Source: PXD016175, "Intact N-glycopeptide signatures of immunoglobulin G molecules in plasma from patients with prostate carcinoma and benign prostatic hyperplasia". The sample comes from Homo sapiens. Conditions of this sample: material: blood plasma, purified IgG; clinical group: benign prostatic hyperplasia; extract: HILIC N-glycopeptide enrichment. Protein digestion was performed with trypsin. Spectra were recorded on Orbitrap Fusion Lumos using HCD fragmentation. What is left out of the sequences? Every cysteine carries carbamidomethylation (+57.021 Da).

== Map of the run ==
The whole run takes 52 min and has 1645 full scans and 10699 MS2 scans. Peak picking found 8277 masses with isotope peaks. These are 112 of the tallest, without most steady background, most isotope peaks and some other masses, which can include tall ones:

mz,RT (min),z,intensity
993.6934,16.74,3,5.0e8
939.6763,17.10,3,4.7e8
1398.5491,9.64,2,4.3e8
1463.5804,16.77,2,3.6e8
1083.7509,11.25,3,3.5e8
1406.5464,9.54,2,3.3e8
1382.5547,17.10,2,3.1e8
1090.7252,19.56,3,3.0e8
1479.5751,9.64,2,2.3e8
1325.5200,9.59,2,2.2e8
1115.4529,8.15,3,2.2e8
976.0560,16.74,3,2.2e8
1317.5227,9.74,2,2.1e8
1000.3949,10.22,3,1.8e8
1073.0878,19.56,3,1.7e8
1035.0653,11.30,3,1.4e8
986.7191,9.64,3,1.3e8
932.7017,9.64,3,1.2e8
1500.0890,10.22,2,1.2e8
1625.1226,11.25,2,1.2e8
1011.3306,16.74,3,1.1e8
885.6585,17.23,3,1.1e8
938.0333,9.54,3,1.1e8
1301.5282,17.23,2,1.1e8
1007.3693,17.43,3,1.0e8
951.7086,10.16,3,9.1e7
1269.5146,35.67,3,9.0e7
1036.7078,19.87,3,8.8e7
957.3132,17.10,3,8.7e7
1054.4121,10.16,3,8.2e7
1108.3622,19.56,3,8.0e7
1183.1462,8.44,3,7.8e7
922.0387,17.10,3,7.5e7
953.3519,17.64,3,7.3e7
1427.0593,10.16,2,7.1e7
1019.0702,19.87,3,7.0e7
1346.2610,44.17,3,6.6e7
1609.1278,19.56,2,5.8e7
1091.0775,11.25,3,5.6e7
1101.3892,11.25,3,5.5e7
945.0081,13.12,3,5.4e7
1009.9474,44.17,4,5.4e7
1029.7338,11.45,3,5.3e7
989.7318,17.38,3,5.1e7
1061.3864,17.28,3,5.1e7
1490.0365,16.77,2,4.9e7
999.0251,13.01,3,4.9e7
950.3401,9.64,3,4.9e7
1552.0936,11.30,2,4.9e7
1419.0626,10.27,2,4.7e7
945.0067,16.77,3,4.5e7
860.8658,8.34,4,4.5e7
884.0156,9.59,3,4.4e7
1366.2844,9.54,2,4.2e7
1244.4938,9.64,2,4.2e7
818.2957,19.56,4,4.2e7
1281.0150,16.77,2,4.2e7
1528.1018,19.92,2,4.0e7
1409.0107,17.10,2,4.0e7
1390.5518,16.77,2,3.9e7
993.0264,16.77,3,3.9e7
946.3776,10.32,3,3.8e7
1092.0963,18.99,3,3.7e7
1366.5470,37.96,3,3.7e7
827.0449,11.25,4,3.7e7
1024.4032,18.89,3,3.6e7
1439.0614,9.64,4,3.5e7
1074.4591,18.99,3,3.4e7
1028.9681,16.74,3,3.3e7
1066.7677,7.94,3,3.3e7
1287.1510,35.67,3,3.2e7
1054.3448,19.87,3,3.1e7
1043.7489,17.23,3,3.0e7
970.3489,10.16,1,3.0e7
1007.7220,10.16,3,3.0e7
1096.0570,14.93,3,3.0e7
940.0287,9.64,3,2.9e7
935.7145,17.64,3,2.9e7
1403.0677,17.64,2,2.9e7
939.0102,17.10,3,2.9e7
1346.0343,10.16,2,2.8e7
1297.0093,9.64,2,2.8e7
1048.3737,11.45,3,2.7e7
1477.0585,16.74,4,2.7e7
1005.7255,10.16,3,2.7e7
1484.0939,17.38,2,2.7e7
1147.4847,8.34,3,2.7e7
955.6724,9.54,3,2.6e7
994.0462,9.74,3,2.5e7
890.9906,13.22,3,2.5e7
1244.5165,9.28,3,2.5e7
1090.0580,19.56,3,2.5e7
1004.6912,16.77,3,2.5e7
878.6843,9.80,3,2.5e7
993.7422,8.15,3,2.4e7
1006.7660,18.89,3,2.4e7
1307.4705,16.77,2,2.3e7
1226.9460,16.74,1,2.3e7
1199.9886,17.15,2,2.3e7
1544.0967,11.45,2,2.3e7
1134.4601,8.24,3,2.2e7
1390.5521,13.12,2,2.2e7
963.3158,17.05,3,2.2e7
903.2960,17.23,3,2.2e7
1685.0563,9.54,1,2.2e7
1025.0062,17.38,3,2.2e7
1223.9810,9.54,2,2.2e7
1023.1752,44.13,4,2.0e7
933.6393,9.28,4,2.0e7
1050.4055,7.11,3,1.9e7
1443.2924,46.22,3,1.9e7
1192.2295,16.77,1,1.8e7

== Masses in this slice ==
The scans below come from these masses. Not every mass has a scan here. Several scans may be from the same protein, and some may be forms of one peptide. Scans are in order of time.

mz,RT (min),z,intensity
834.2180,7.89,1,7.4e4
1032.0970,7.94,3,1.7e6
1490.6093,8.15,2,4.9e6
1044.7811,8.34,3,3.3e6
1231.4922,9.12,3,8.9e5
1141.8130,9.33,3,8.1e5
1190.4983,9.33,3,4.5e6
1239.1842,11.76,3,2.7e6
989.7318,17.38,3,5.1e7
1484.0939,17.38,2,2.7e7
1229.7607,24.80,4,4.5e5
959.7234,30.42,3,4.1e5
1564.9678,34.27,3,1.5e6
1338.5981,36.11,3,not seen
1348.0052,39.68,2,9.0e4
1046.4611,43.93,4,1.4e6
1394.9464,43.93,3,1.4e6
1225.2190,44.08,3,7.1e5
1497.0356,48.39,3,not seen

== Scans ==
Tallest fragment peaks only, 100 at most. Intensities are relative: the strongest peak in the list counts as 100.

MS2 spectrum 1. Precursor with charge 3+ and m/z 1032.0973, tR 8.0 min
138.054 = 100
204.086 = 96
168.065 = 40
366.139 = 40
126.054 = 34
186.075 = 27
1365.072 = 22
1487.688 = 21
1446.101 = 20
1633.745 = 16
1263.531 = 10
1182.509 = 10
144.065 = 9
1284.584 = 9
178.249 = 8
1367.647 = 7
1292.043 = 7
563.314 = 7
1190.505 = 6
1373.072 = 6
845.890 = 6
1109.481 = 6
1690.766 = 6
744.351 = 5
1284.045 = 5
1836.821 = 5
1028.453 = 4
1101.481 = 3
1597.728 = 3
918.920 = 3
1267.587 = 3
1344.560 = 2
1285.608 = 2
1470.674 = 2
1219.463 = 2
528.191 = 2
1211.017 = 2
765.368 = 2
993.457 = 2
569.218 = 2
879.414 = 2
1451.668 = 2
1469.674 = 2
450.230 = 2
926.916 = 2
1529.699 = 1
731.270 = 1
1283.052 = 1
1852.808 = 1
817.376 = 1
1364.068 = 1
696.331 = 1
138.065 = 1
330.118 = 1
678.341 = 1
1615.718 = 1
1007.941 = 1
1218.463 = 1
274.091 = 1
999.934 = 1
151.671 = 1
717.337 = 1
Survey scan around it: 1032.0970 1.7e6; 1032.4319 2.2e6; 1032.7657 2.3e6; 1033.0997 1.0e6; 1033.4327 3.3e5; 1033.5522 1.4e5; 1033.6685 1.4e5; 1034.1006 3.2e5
Leading candidate: YKN(HexNAc5Hex4Fuc1)NSDISSTR [highly likely]
Fragment matches:
138.054 → oxonium HexNAc fragment
204.086 → oxonium HexNAc
168.065 → oxonium HexNAc-2H2O
366.139 → oxonium HexHexNAc
186.075 → oxonium HexNAc-H2O
1487.688 → Y1
1633.745 → Y1+Fuc
144.065 → oxonium HexNAc fragment
563.314 → y5
845.890 → Y2^2
1690.766 → Y2
744.351 → Y1^2
1836.821 → Y2+Fuc
918.920 → Y2+Fuc^2
528.191 → oxonium Hex2HexNAc
765.368 → y7
993.457 → y9
879.414 → y8
450.230 → y4
926.916 → Y3^2
817.376 → b7-H2O
678.341 → y6
1007.941 → Y4^2

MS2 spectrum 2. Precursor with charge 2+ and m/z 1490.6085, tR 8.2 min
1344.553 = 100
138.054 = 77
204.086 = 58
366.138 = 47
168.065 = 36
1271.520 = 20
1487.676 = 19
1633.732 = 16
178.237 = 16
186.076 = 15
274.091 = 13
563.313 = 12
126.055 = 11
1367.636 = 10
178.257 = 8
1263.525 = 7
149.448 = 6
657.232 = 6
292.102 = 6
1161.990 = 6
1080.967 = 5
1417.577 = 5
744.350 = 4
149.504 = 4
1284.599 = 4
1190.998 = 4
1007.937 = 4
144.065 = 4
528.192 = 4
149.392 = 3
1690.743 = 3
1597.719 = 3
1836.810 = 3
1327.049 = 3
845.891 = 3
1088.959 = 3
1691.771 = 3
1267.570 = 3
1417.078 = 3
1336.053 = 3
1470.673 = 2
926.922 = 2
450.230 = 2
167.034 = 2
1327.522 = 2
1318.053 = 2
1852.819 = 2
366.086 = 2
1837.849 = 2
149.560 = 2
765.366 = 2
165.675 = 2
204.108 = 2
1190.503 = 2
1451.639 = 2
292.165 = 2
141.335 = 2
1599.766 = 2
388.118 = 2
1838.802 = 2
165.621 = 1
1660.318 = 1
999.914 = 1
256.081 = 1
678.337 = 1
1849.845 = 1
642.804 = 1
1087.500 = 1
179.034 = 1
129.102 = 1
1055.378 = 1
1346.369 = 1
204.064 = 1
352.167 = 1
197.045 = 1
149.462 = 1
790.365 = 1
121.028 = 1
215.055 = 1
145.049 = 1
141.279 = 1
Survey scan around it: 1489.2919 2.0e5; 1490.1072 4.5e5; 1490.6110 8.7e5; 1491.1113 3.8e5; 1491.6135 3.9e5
Leading candidate: YKN(HexNAc3Hex4Fuc1NeuAc1)NSDISSTR picked at isotope +1 [highly likely]
Fragment matches:
138.054 → oxonium HexNAc fragment
204.086 → oxonium HexNAc
366.138 → oxonium HexHexNAc
168.065 → oxonium HexNAc-2H2O
1487.676 → Y1
186.076 → oxonium HexNAc-H2O
274.091 → oxonium NeuAc-H2O
563.313 → y5
657.232 → oxonium HexHexNAcNeuAc
292.102 → oxonium NeuAc
744.350 → Y1^2
1007.937 → Y4^2
144.065 → oxonium HexNAc fragment
528.192 → oxonium Hex2HexNAc
1836.810 → Y2+Fuc
845.891 → Y2^2
1088.959 → Y5^2
926.922 → Y3^2
450.230 → y4
1852.819 → Y3
765.366 → y7
292.165 → b2
678.337 → y6
642.804 → Y0^2

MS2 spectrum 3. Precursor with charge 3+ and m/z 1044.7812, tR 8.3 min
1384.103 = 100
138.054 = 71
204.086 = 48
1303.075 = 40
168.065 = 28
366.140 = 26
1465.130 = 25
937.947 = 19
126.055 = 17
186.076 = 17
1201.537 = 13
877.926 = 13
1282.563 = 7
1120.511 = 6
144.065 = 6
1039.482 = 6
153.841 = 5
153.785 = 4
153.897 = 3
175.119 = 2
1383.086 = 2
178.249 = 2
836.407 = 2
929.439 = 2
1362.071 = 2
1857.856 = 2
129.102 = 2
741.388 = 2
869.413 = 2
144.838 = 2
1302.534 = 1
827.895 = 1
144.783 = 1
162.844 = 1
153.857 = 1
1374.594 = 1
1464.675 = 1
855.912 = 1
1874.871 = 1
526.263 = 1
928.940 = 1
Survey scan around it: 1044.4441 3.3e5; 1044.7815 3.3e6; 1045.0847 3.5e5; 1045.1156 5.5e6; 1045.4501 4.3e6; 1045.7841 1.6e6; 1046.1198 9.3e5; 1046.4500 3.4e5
Leading candidate: TKPREEQYN(HexNAc4Hex4)STYR [highly likely]
Fragment matches:
138.054 → oxonium HexNAc fragment
204.086 → oxonium HexNAc
168.065 → oxonium HexNAc-2H2O
366.140 → oxonium HexHexNAc
937.947 → Y1^2
186.076 → oxonium HexNAc-H2O
1201.537 → Y4^2
1282.563 → Y5^2
1120.511 → Y3^2
144.065 → oxonium HexNAc fragment
1039.482 → Y2^2
175.119 → y1
836.407 → Y0^2
741.388 → b6
1874.871 → Y1
526.263 → y4

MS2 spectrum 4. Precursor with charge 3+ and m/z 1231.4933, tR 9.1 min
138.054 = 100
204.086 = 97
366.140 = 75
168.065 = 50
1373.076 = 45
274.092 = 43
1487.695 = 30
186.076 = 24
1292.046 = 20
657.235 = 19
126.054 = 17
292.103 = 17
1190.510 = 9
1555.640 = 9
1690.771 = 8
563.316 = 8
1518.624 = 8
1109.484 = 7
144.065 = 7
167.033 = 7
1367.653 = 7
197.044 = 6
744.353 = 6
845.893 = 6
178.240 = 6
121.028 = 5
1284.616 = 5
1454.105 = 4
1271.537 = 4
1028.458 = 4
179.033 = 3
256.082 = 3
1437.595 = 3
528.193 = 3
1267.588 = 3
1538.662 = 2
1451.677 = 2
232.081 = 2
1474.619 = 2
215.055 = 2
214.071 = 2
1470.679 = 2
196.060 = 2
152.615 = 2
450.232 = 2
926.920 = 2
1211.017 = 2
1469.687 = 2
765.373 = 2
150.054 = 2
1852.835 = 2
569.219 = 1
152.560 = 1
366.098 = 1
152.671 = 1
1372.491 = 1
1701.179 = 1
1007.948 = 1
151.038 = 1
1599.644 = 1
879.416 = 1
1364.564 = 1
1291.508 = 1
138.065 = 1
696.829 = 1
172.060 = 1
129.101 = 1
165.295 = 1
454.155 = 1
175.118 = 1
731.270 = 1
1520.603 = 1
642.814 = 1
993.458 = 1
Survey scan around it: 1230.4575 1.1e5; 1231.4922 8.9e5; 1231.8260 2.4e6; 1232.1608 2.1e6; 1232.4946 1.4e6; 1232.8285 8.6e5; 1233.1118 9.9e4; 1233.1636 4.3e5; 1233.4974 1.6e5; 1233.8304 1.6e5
Leading candidate: YKN(HexNAc5Hex5NeuAc2)NSDISSTR [highly likely]
Fragment matches:
138.054 → oxonium HexNAc fragment
204.086 → oxonium HexNAc
366.140 → oxonium HexHexNAc
168.065 → oxonium HexNAc-2H2O
274.092 → oxonium NeuAc-H2O
1487.695 → Y1
186.076 → oxonium HexNAc-H2O
657.235 → oxonium HexHexNAcNeuAc
292.103 → oxonium NeuAc
1690.771 → Y2
563.316 → y5
144.065 → oxonium HexNAc fragment
744.353 → Y1^2
845.893 → Y2^2
1284.616 → Y0
528.193 → oxonium Hex2HexNAc
450.232 → y4
926.920 → Y3^2
765.373 → y7
1852.835 → Y3
1007.948 → Y4^2
879.416 → y8
175.118 → y1
642.814 → Y0^2
993.458 → y9

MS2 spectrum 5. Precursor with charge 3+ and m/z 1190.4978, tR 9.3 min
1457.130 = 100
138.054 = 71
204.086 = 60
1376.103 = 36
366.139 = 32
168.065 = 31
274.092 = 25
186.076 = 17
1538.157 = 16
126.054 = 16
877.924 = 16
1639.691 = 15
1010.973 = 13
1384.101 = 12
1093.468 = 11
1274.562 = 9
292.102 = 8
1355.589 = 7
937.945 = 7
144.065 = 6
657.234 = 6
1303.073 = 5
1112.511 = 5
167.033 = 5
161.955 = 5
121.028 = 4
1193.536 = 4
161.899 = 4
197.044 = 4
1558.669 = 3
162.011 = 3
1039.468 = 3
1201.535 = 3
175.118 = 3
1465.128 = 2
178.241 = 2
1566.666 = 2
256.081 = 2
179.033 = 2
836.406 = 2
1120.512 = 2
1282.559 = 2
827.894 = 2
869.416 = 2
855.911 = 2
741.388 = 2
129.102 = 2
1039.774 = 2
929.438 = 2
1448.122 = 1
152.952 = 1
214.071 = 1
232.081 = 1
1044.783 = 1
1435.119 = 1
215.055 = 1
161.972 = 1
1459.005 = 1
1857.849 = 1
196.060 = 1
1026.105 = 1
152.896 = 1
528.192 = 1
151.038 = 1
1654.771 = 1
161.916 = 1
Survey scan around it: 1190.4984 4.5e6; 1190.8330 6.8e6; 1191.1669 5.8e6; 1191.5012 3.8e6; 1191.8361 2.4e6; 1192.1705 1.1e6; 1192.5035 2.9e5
Leading candidate: unassigned

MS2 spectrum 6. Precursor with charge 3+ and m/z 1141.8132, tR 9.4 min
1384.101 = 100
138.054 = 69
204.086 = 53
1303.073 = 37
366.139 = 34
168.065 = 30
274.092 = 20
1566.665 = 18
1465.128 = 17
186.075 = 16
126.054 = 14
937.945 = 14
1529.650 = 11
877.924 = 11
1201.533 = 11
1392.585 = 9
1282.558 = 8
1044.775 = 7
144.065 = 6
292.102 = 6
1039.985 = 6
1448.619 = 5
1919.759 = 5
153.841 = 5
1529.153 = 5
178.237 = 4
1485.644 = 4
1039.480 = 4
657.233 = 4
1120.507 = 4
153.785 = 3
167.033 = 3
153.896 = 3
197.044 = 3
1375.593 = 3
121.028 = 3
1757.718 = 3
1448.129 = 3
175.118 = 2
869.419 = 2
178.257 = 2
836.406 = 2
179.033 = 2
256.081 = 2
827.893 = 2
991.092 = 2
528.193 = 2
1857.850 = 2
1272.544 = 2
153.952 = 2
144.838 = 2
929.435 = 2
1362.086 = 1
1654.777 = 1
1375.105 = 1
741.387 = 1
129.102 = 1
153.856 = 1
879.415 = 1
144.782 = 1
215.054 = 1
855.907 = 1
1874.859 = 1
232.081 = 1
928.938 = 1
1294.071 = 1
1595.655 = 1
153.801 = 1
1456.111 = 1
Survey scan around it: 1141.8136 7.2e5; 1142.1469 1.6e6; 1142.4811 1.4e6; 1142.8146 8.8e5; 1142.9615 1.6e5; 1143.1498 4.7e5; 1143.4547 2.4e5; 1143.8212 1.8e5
Leading candidate: unknown

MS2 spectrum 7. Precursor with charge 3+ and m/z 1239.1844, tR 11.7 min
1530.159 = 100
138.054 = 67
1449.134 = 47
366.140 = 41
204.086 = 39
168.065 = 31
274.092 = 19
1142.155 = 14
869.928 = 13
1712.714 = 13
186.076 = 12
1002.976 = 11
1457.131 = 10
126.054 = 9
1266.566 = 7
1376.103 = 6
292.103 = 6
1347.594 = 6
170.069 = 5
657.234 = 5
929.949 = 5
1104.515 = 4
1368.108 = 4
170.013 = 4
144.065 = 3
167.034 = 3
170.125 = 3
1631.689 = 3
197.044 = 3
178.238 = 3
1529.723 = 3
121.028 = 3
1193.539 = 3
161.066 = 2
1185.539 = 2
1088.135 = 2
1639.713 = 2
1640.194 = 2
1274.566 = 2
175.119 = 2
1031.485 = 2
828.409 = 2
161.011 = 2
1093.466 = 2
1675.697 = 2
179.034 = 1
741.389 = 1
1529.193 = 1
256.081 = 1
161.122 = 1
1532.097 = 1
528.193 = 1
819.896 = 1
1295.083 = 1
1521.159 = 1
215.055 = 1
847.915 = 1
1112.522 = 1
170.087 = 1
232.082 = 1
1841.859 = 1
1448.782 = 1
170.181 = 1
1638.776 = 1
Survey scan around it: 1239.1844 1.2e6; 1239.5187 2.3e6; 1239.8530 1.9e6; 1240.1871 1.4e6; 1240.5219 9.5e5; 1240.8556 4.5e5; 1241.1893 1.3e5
Leading candidate: no confident match

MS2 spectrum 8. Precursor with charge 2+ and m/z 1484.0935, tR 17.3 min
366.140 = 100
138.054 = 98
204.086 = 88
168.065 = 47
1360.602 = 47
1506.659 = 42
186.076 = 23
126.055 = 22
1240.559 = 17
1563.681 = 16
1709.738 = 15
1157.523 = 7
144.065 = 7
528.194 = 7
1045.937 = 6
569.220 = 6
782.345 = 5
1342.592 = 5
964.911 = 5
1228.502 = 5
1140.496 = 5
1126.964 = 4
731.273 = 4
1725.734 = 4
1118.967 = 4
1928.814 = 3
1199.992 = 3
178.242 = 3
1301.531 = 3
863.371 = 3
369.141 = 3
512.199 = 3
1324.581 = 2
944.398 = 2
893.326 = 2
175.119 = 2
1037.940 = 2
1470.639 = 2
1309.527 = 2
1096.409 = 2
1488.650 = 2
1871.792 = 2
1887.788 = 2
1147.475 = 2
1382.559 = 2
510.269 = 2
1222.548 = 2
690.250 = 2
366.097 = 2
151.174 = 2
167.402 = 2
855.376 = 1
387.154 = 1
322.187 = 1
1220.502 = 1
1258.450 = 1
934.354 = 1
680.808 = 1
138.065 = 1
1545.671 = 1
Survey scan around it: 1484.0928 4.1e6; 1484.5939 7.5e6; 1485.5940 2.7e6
Leading candidate: EEQFN(HexNAc5Hex4Fuc1)STFR [highly likely]
Fragment matches:
366.140 → oxonium HexHexNAc
138.054 → oxonium HexNAc fragment
204.086 → oxonium HexNAc
168.065 → oxonium HexNAc-2H2O
1360.602 → Y1
1506.659 → Y1+Fuc
186.076 → oxonium HexNAc-H2O
1563.681 → Y2
1709.738 → Y2+Fuc
1157.523 → Y0
144.065 → oxonium HexNAc fragment
528.194 → oxonium Hex2HexNAc
782.345 → Y2^2
1725.734 → Y3
863.371 → Y3^2
369.141 → b3-H2O
512.199 → oxonium HexHexNAcFuc
944.398 → Y4^2
175.119 → y1
1887.788 → Y4
510.269 → y4
855.376 → Y2+Fuc^2
387.154 → b3
322.187 → y2
680.808 → Y1^2

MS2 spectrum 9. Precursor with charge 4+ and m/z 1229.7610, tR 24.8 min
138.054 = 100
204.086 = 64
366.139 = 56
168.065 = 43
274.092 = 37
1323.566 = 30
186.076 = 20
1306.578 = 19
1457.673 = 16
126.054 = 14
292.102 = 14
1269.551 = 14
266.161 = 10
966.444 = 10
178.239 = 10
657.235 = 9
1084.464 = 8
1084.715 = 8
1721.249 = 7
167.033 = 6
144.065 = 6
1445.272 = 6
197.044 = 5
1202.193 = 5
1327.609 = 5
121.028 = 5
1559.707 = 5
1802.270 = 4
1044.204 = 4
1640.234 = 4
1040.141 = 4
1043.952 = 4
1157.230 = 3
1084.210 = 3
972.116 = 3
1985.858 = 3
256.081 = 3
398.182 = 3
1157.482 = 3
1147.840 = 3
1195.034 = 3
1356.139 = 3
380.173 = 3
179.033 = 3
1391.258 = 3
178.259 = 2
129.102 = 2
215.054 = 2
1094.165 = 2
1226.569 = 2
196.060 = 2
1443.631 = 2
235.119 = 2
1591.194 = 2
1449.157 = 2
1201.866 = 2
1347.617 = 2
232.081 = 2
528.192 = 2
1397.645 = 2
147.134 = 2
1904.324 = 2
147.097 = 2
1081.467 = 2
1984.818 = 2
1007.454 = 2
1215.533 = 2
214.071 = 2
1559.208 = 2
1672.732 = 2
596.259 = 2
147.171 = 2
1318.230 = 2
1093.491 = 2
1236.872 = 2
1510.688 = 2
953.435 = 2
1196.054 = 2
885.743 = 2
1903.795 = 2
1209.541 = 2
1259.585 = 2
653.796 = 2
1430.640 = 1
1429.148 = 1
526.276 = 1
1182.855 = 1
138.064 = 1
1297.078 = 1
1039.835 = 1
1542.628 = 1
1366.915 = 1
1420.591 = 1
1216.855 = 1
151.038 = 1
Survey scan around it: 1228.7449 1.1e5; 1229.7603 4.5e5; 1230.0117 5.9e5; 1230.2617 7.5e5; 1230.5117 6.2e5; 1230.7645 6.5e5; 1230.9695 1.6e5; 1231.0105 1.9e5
Leading candidate: YPHKPEINSTTHPGADLQENFCR with an N-glycan of composition HexNAc4Hex5NeuAc2 (+2204.772 Da); the site is not settled [highly likely]
Fragment matches:
138.054 → oxonium HexNAc fragment
204.086 → oxonium HexNAc
366.139 → oxonium HexHexNAc
168.065 → oxonium HexNAc-2H2O
274.092 → oxonium NeuAc-H2O
186.076 → oxonium HexNAc-H2O
1306.578 → y11
1457.673 → Y1^2
292.102 → oxonium NeuAc
266.161 → internal HK
966.444 → y7
657.235 → oxonium HexHexNAcNeuAc
1721.249 → Y4^2
144.065 → oxonium HexNAc fragment
1202.193 → Y5^3+i
1559.707 → Y2^2+i
1802.270 → Y5^2
1640.234 → Y3^2
972.116 → Y1^3
398.182 → b3
1147.840 → Y4^3
1356.139 → Y0^2
380.173 → b3-H2O
1443.631 → y12
235.119 → internal PH
1201.866 → Y5^3
528.192 → oxonium Hex2HexNAc
1081.467 → y8
1559.208 → Y2^2
596.259 → y4
1093.491 → y19^2
1209.541 → y10
653.796 → y11^2
526.276 → b4

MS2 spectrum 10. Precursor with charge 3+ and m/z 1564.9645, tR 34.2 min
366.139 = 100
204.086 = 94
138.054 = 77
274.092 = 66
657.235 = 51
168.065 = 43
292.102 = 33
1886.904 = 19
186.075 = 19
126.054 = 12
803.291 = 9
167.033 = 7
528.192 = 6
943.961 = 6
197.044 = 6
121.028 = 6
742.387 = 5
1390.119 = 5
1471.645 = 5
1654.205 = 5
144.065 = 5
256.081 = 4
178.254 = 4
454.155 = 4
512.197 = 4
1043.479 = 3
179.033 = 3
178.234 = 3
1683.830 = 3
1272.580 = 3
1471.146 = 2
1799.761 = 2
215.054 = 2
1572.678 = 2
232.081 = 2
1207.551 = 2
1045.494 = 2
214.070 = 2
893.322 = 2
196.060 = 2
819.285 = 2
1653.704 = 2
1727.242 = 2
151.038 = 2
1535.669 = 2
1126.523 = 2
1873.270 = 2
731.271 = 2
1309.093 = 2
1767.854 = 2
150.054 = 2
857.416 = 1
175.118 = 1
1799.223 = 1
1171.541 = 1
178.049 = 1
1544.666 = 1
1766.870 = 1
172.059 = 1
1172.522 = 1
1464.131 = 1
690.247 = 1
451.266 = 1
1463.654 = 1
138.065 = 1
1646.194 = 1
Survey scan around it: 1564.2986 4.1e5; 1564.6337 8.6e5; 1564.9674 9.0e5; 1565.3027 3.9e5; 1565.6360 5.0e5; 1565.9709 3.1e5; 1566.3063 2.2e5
Leading candidate: LAN(HexNAc5Hex6Fuc1NeuAc3)LTQGEDQYYLR picked at isotope +2 [highly likely]
Fragment matches:
366.139 → oxonium HexHexNAc
204.086 → oxonium HexNAc
138.054 → oxonium HexNAc fragment
274.092 → oxonium NeuAc-H2O
657.235 → oxonium HexHexNAcNeuAc
168.065 → oxonium HexNAc-2H2O
292.102 → oxonium NeuAc
1886.904 → Y1
186.075 → oxonium HexNAc-H2O
528.192 → oxonium Hex2HexNAc
943.961 → Y1^2
742.387 → y5
144.065 → oxonium HexNAc fragment
512.197 → oxonium HexHexNAcFuc
1043.479 → y8
1683.830 → Y0
1272.580 → y10
1207.551 → Y4^2
1045.494 → Y2^2
1126.523 → Y3^2
857.416 → y6
175.118 → y1
1171.541 → y9
451.266 → y3

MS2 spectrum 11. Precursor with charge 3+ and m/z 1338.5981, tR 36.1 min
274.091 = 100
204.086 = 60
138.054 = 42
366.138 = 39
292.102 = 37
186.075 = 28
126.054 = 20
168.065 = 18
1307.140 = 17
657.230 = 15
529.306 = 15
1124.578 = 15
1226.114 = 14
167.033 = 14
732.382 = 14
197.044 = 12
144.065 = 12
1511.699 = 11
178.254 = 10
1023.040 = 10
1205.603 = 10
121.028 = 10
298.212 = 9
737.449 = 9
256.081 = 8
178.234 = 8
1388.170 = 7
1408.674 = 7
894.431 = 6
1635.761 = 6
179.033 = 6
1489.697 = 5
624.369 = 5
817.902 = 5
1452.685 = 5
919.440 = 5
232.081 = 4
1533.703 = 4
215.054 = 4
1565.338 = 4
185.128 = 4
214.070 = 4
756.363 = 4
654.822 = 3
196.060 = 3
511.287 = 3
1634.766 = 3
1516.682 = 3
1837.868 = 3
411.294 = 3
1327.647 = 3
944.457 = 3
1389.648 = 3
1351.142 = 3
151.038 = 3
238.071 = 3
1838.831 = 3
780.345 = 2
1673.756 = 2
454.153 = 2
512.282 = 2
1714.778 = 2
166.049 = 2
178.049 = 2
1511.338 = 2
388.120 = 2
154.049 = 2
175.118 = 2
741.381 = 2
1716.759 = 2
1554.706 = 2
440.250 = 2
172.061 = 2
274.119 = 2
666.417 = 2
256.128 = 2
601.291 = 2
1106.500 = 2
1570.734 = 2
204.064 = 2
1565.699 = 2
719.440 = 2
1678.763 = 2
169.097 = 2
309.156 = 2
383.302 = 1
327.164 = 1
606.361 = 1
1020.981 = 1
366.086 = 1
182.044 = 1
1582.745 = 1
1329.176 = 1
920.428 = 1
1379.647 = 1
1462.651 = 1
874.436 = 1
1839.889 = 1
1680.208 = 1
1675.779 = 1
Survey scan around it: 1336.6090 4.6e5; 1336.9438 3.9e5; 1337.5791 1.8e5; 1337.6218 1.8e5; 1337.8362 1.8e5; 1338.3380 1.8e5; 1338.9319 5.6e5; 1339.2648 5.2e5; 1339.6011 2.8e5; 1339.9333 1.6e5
Leading candidate: LAILPASAPPATSNPDPAVSR, carrying O-linked sugar of composition HexNAc3Hex3NeuAc3 (+1968.683 Da) at an undetermined site [highly likely]
Fragment matches:
274.091 → oxonium NeuAc-H2O
204.086 → oxonium HexNAc
138.054 → oxonium HexNAc fragment
366.138 → oxonium HexHexNAc
292.102 → oxonium NeuAc
186.075 → oxonium HexNAc-H2O
168.065 → oxonium HexNAc-2H2O
657.230 → oxonium HexHexNAcNeuAc
529.306 → y5
1124.578 → Y1^2
144.065 → oxonium HexNAc fragment
1023.040 → Y0^2
298.212 → b3
737.449 → b8
817.902 → y17^2
185.128 → b2
654.822 → y13^2
411.294 → b4
512.282 → y5-NH3
175.118 → y1
741.381 → y7
666.417 → b7
256.128 → internal PAS
719.440 → b8-H2O
169.097 → internal PA
383.302 → a4
327.164 → internal PASA
874.436 → y18^2

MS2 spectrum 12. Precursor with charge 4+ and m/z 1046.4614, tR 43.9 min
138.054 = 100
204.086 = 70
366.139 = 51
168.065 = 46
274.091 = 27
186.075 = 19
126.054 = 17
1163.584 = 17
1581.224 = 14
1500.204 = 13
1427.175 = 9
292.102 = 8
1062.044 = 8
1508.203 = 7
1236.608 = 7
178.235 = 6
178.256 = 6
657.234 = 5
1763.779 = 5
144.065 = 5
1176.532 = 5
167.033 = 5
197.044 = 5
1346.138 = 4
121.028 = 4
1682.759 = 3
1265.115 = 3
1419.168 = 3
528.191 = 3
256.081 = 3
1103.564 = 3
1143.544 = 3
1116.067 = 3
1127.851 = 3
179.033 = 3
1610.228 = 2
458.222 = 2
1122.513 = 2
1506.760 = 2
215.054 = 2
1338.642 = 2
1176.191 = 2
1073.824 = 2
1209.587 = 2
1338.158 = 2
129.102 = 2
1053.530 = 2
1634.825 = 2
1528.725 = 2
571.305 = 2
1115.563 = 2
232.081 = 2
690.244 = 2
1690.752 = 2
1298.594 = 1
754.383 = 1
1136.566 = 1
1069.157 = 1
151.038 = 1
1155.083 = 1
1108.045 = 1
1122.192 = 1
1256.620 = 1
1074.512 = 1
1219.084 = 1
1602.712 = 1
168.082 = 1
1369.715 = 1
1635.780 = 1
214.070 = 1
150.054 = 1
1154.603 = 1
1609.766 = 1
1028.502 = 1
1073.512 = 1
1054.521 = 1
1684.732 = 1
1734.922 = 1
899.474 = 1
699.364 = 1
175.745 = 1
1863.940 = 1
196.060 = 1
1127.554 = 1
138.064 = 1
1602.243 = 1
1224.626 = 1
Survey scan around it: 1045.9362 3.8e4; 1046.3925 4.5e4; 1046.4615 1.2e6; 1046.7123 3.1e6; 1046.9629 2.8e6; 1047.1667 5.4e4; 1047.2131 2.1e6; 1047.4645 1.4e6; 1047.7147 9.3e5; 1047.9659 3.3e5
Leading candidate: VDKDLQSLEDILHQVEN(HexNAc4Hex5Fuc1NeuAc1)K [highly likely]
Fragment matches:
138.054 → oxonium HexNAc fragment
204.086 → oxonium HexNAc
366.139 → oxonium HexHexNAc
168.065 → oxonium HexNAc-2H2O
274.091 → oxonium NeuAc-H2O
186.075 → oxonium HexNAc-H2O
1163.584 → Y1^2
1427.175 → Y4^2
292.102 → oxonium NeuAc
1062.044 → Y0^2
1508.203 → Y5^2
1236.608 → Y1+Fuc^2
657.234 → oxonium HexHexNAcNeuAc
144.065 → oxonium HexNAc fragment
1346.138 → Y3^2
1265.115 → Y2^2
528.191 → oxonium Hex2HexNAc
1143.544 → b10
458.222 → b4
1506.760 → b13
1338.158 → Y2+Fuc^2
129.102 → y1-H2O
1634.825 → b14
571.305 → b5
754.383 → y6
1256.620 → b11
1369.715 → b12
899.474 → b8
699.364 → b6
1224.626 → y10

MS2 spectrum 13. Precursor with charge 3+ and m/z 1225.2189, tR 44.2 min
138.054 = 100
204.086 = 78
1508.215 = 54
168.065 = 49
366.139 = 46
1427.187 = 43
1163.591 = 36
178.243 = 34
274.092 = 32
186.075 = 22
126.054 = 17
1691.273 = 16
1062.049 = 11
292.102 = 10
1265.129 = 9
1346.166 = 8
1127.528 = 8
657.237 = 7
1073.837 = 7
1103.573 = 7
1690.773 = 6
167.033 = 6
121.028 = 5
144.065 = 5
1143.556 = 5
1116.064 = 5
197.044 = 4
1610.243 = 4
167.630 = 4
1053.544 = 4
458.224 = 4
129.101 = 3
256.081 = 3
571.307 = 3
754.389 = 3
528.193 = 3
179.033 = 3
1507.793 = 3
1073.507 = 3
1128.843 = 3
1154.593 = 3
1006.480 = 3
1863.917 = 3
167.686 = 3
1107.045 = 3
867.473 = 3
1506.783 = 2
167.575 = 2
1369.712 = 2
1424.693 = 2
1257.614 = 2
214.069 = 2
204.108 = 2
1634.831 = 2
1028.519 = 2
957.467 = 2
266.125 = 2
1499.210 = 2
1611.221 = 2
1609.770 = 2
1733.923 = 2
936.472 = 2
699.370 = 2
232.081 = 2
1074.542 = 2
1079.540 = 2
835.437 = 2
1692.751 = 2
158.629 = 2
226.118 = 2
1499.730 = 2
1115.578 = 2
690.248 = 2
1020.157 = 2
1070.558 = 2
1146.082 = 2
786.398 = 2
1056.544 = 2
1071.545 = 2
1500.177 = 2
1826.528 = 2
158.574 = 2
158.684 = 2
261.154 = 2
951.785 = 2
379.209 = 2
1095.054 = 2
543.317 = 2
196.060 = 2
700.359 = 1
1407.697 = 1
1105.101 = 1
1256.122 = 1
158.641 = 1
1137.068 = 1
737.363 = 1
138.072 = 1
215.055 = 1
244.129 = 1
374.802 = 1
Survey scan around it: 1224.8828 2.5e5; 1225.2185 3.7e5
Leading candidate: VDKDLQSLEDILHQVEN(HexNAc3Hex4NeuAc1)K picked at isotope +2 [highly likely]
Fragment matches:
138.054 → oxonium HexNAc fragment
204.086 → oxonium HexNAc
1508.215 → Y5^2
168.065 → oxonium HexNAc-2H2O
366.139 → oxonium HexHexNAc
1427.187 → Y4^2
1163.591 → Y1^2
274.092 → oxonium NeuAc-H2O
186.075 → oxonium HexNAc-H2O
1062.049 → Y0^2
292.102 → oxonium NeuAc
1265.129 → Y2^2
1346.166 → Y3^2
657.237 → oxonium HexHexNAcNeuAc
144.065 → oxonium HexNAc fragment
1143.556 → b10
458.224 → b4
129.101 → y1-H2O
571.307 → b5
754.389 → y6
528.193 → oxonium Hex2HexNAc
1507.793 → b13+i
867.473 → y7
1506.783 → b13
1369.712 → b12
1634.831 → b14
1028.519 → b9
266.125 → internal HQ
1733.923 → b15
699.370 → b6
786.398 → b7
261.154 → y2
951.785 → Y4^3
379.209 → internal LHQ
543.317 → a5
1407.697 → y12-NH3
737.363 → y6-NH3
244.129 → y2-NH3

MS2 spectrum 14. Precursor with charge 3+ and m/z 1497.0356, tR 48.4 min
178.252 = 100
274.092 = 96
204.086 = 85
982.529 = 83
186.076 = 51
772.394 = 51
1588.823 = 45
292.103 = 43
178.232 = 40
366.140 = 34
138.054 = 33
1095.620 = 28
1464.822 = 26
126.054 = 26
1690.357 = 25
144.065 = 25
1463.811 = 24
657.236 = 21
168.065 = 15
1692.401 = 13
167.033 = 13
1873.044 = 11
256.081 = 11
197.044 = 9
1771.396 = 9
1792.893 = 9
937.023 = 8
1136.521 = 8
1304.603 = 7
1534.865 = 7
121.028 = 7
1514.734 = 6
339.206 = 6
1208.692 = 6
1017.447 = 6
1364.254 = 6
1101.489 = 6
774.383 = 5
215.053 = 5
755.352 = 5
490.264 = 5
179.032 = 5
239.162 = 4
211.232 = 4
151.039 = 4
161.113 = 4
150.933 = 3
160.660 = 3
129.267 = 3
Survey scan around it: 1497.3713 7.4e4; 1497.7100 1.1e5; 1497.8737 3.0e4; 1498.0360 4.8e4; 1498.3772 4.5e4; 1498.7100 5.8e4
Leading candidate: no confident match

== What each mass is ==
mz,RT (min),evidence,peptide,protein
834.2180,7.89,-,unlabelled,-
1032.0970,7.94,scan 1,YKN(HexNAc5Hex4Fuc1)NSDISSTR,IGHM
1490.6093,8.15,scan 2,YKN(HexNAc3Hex4Fuc1NeuAc1)NSDISSTR picked at isotope +1,IGHM
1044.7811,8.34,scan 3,TKPREEQYN(HexNAc4Hex4)STYR,Immunoglobulin gamma-1 heavy chain (P0DOX5) (or a close relative)
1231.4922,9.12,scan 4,YKN(HexNAc5Hex5NeuAc2)NSDISSTR,IGHM
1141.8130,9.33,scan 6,unlabelled,-
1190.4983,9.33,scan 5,unlabelled,-
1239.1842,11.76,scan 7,unlabelled,-
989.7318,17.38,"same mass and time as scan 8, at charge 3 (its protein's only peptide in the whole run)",EEQFN(HexNAc5Hex4Fuc1)STFR,IGHG2 (rests on one peptide)
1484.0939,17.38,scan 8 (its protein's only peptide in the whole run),EEQFN(HexNAc5Hex4Fuc1)STFR,IGHG2 (rests on one peptide)
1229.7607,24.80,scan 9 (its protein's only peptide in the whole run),"YPHKPEINSTTHPGADLQENFCR plus an N-glycan of composition HexNAc4Hex5NeuAc2 (+2204.772 Da), site not determined",F2 (rests on one peptide)
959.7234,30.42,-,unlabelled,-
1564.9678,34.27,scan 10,LAN(HexNAc5Hex6Fuc1NeuAc3)LTQGEDQYYLR picked at isotope +2,CLU
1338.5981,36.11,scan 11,LAILPASAPPATSNPDPAVSR with O-linked sugar of composition HexNAc3Hex3NeuAc3 (+1968.683 Da); the site is not settled,ITIH4
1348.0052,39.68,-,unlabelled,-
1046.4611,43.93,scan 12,VDKDLQSLEDILHQVEN(HexNAc4Hex5Fuc1NeuAc1)K,FGG
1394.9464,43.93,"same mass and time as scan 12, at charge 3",VDKDLQSLEDILHQVEN(HexNAc4Hex5Fuc1NeuAc1)K,FGG
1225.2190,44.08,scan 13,VDKDLQSLEDILHQVEN(HexNAc3Hex4NeuAc1)K picked at isotope +2,FGG
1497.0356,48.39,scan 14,unlabelled,-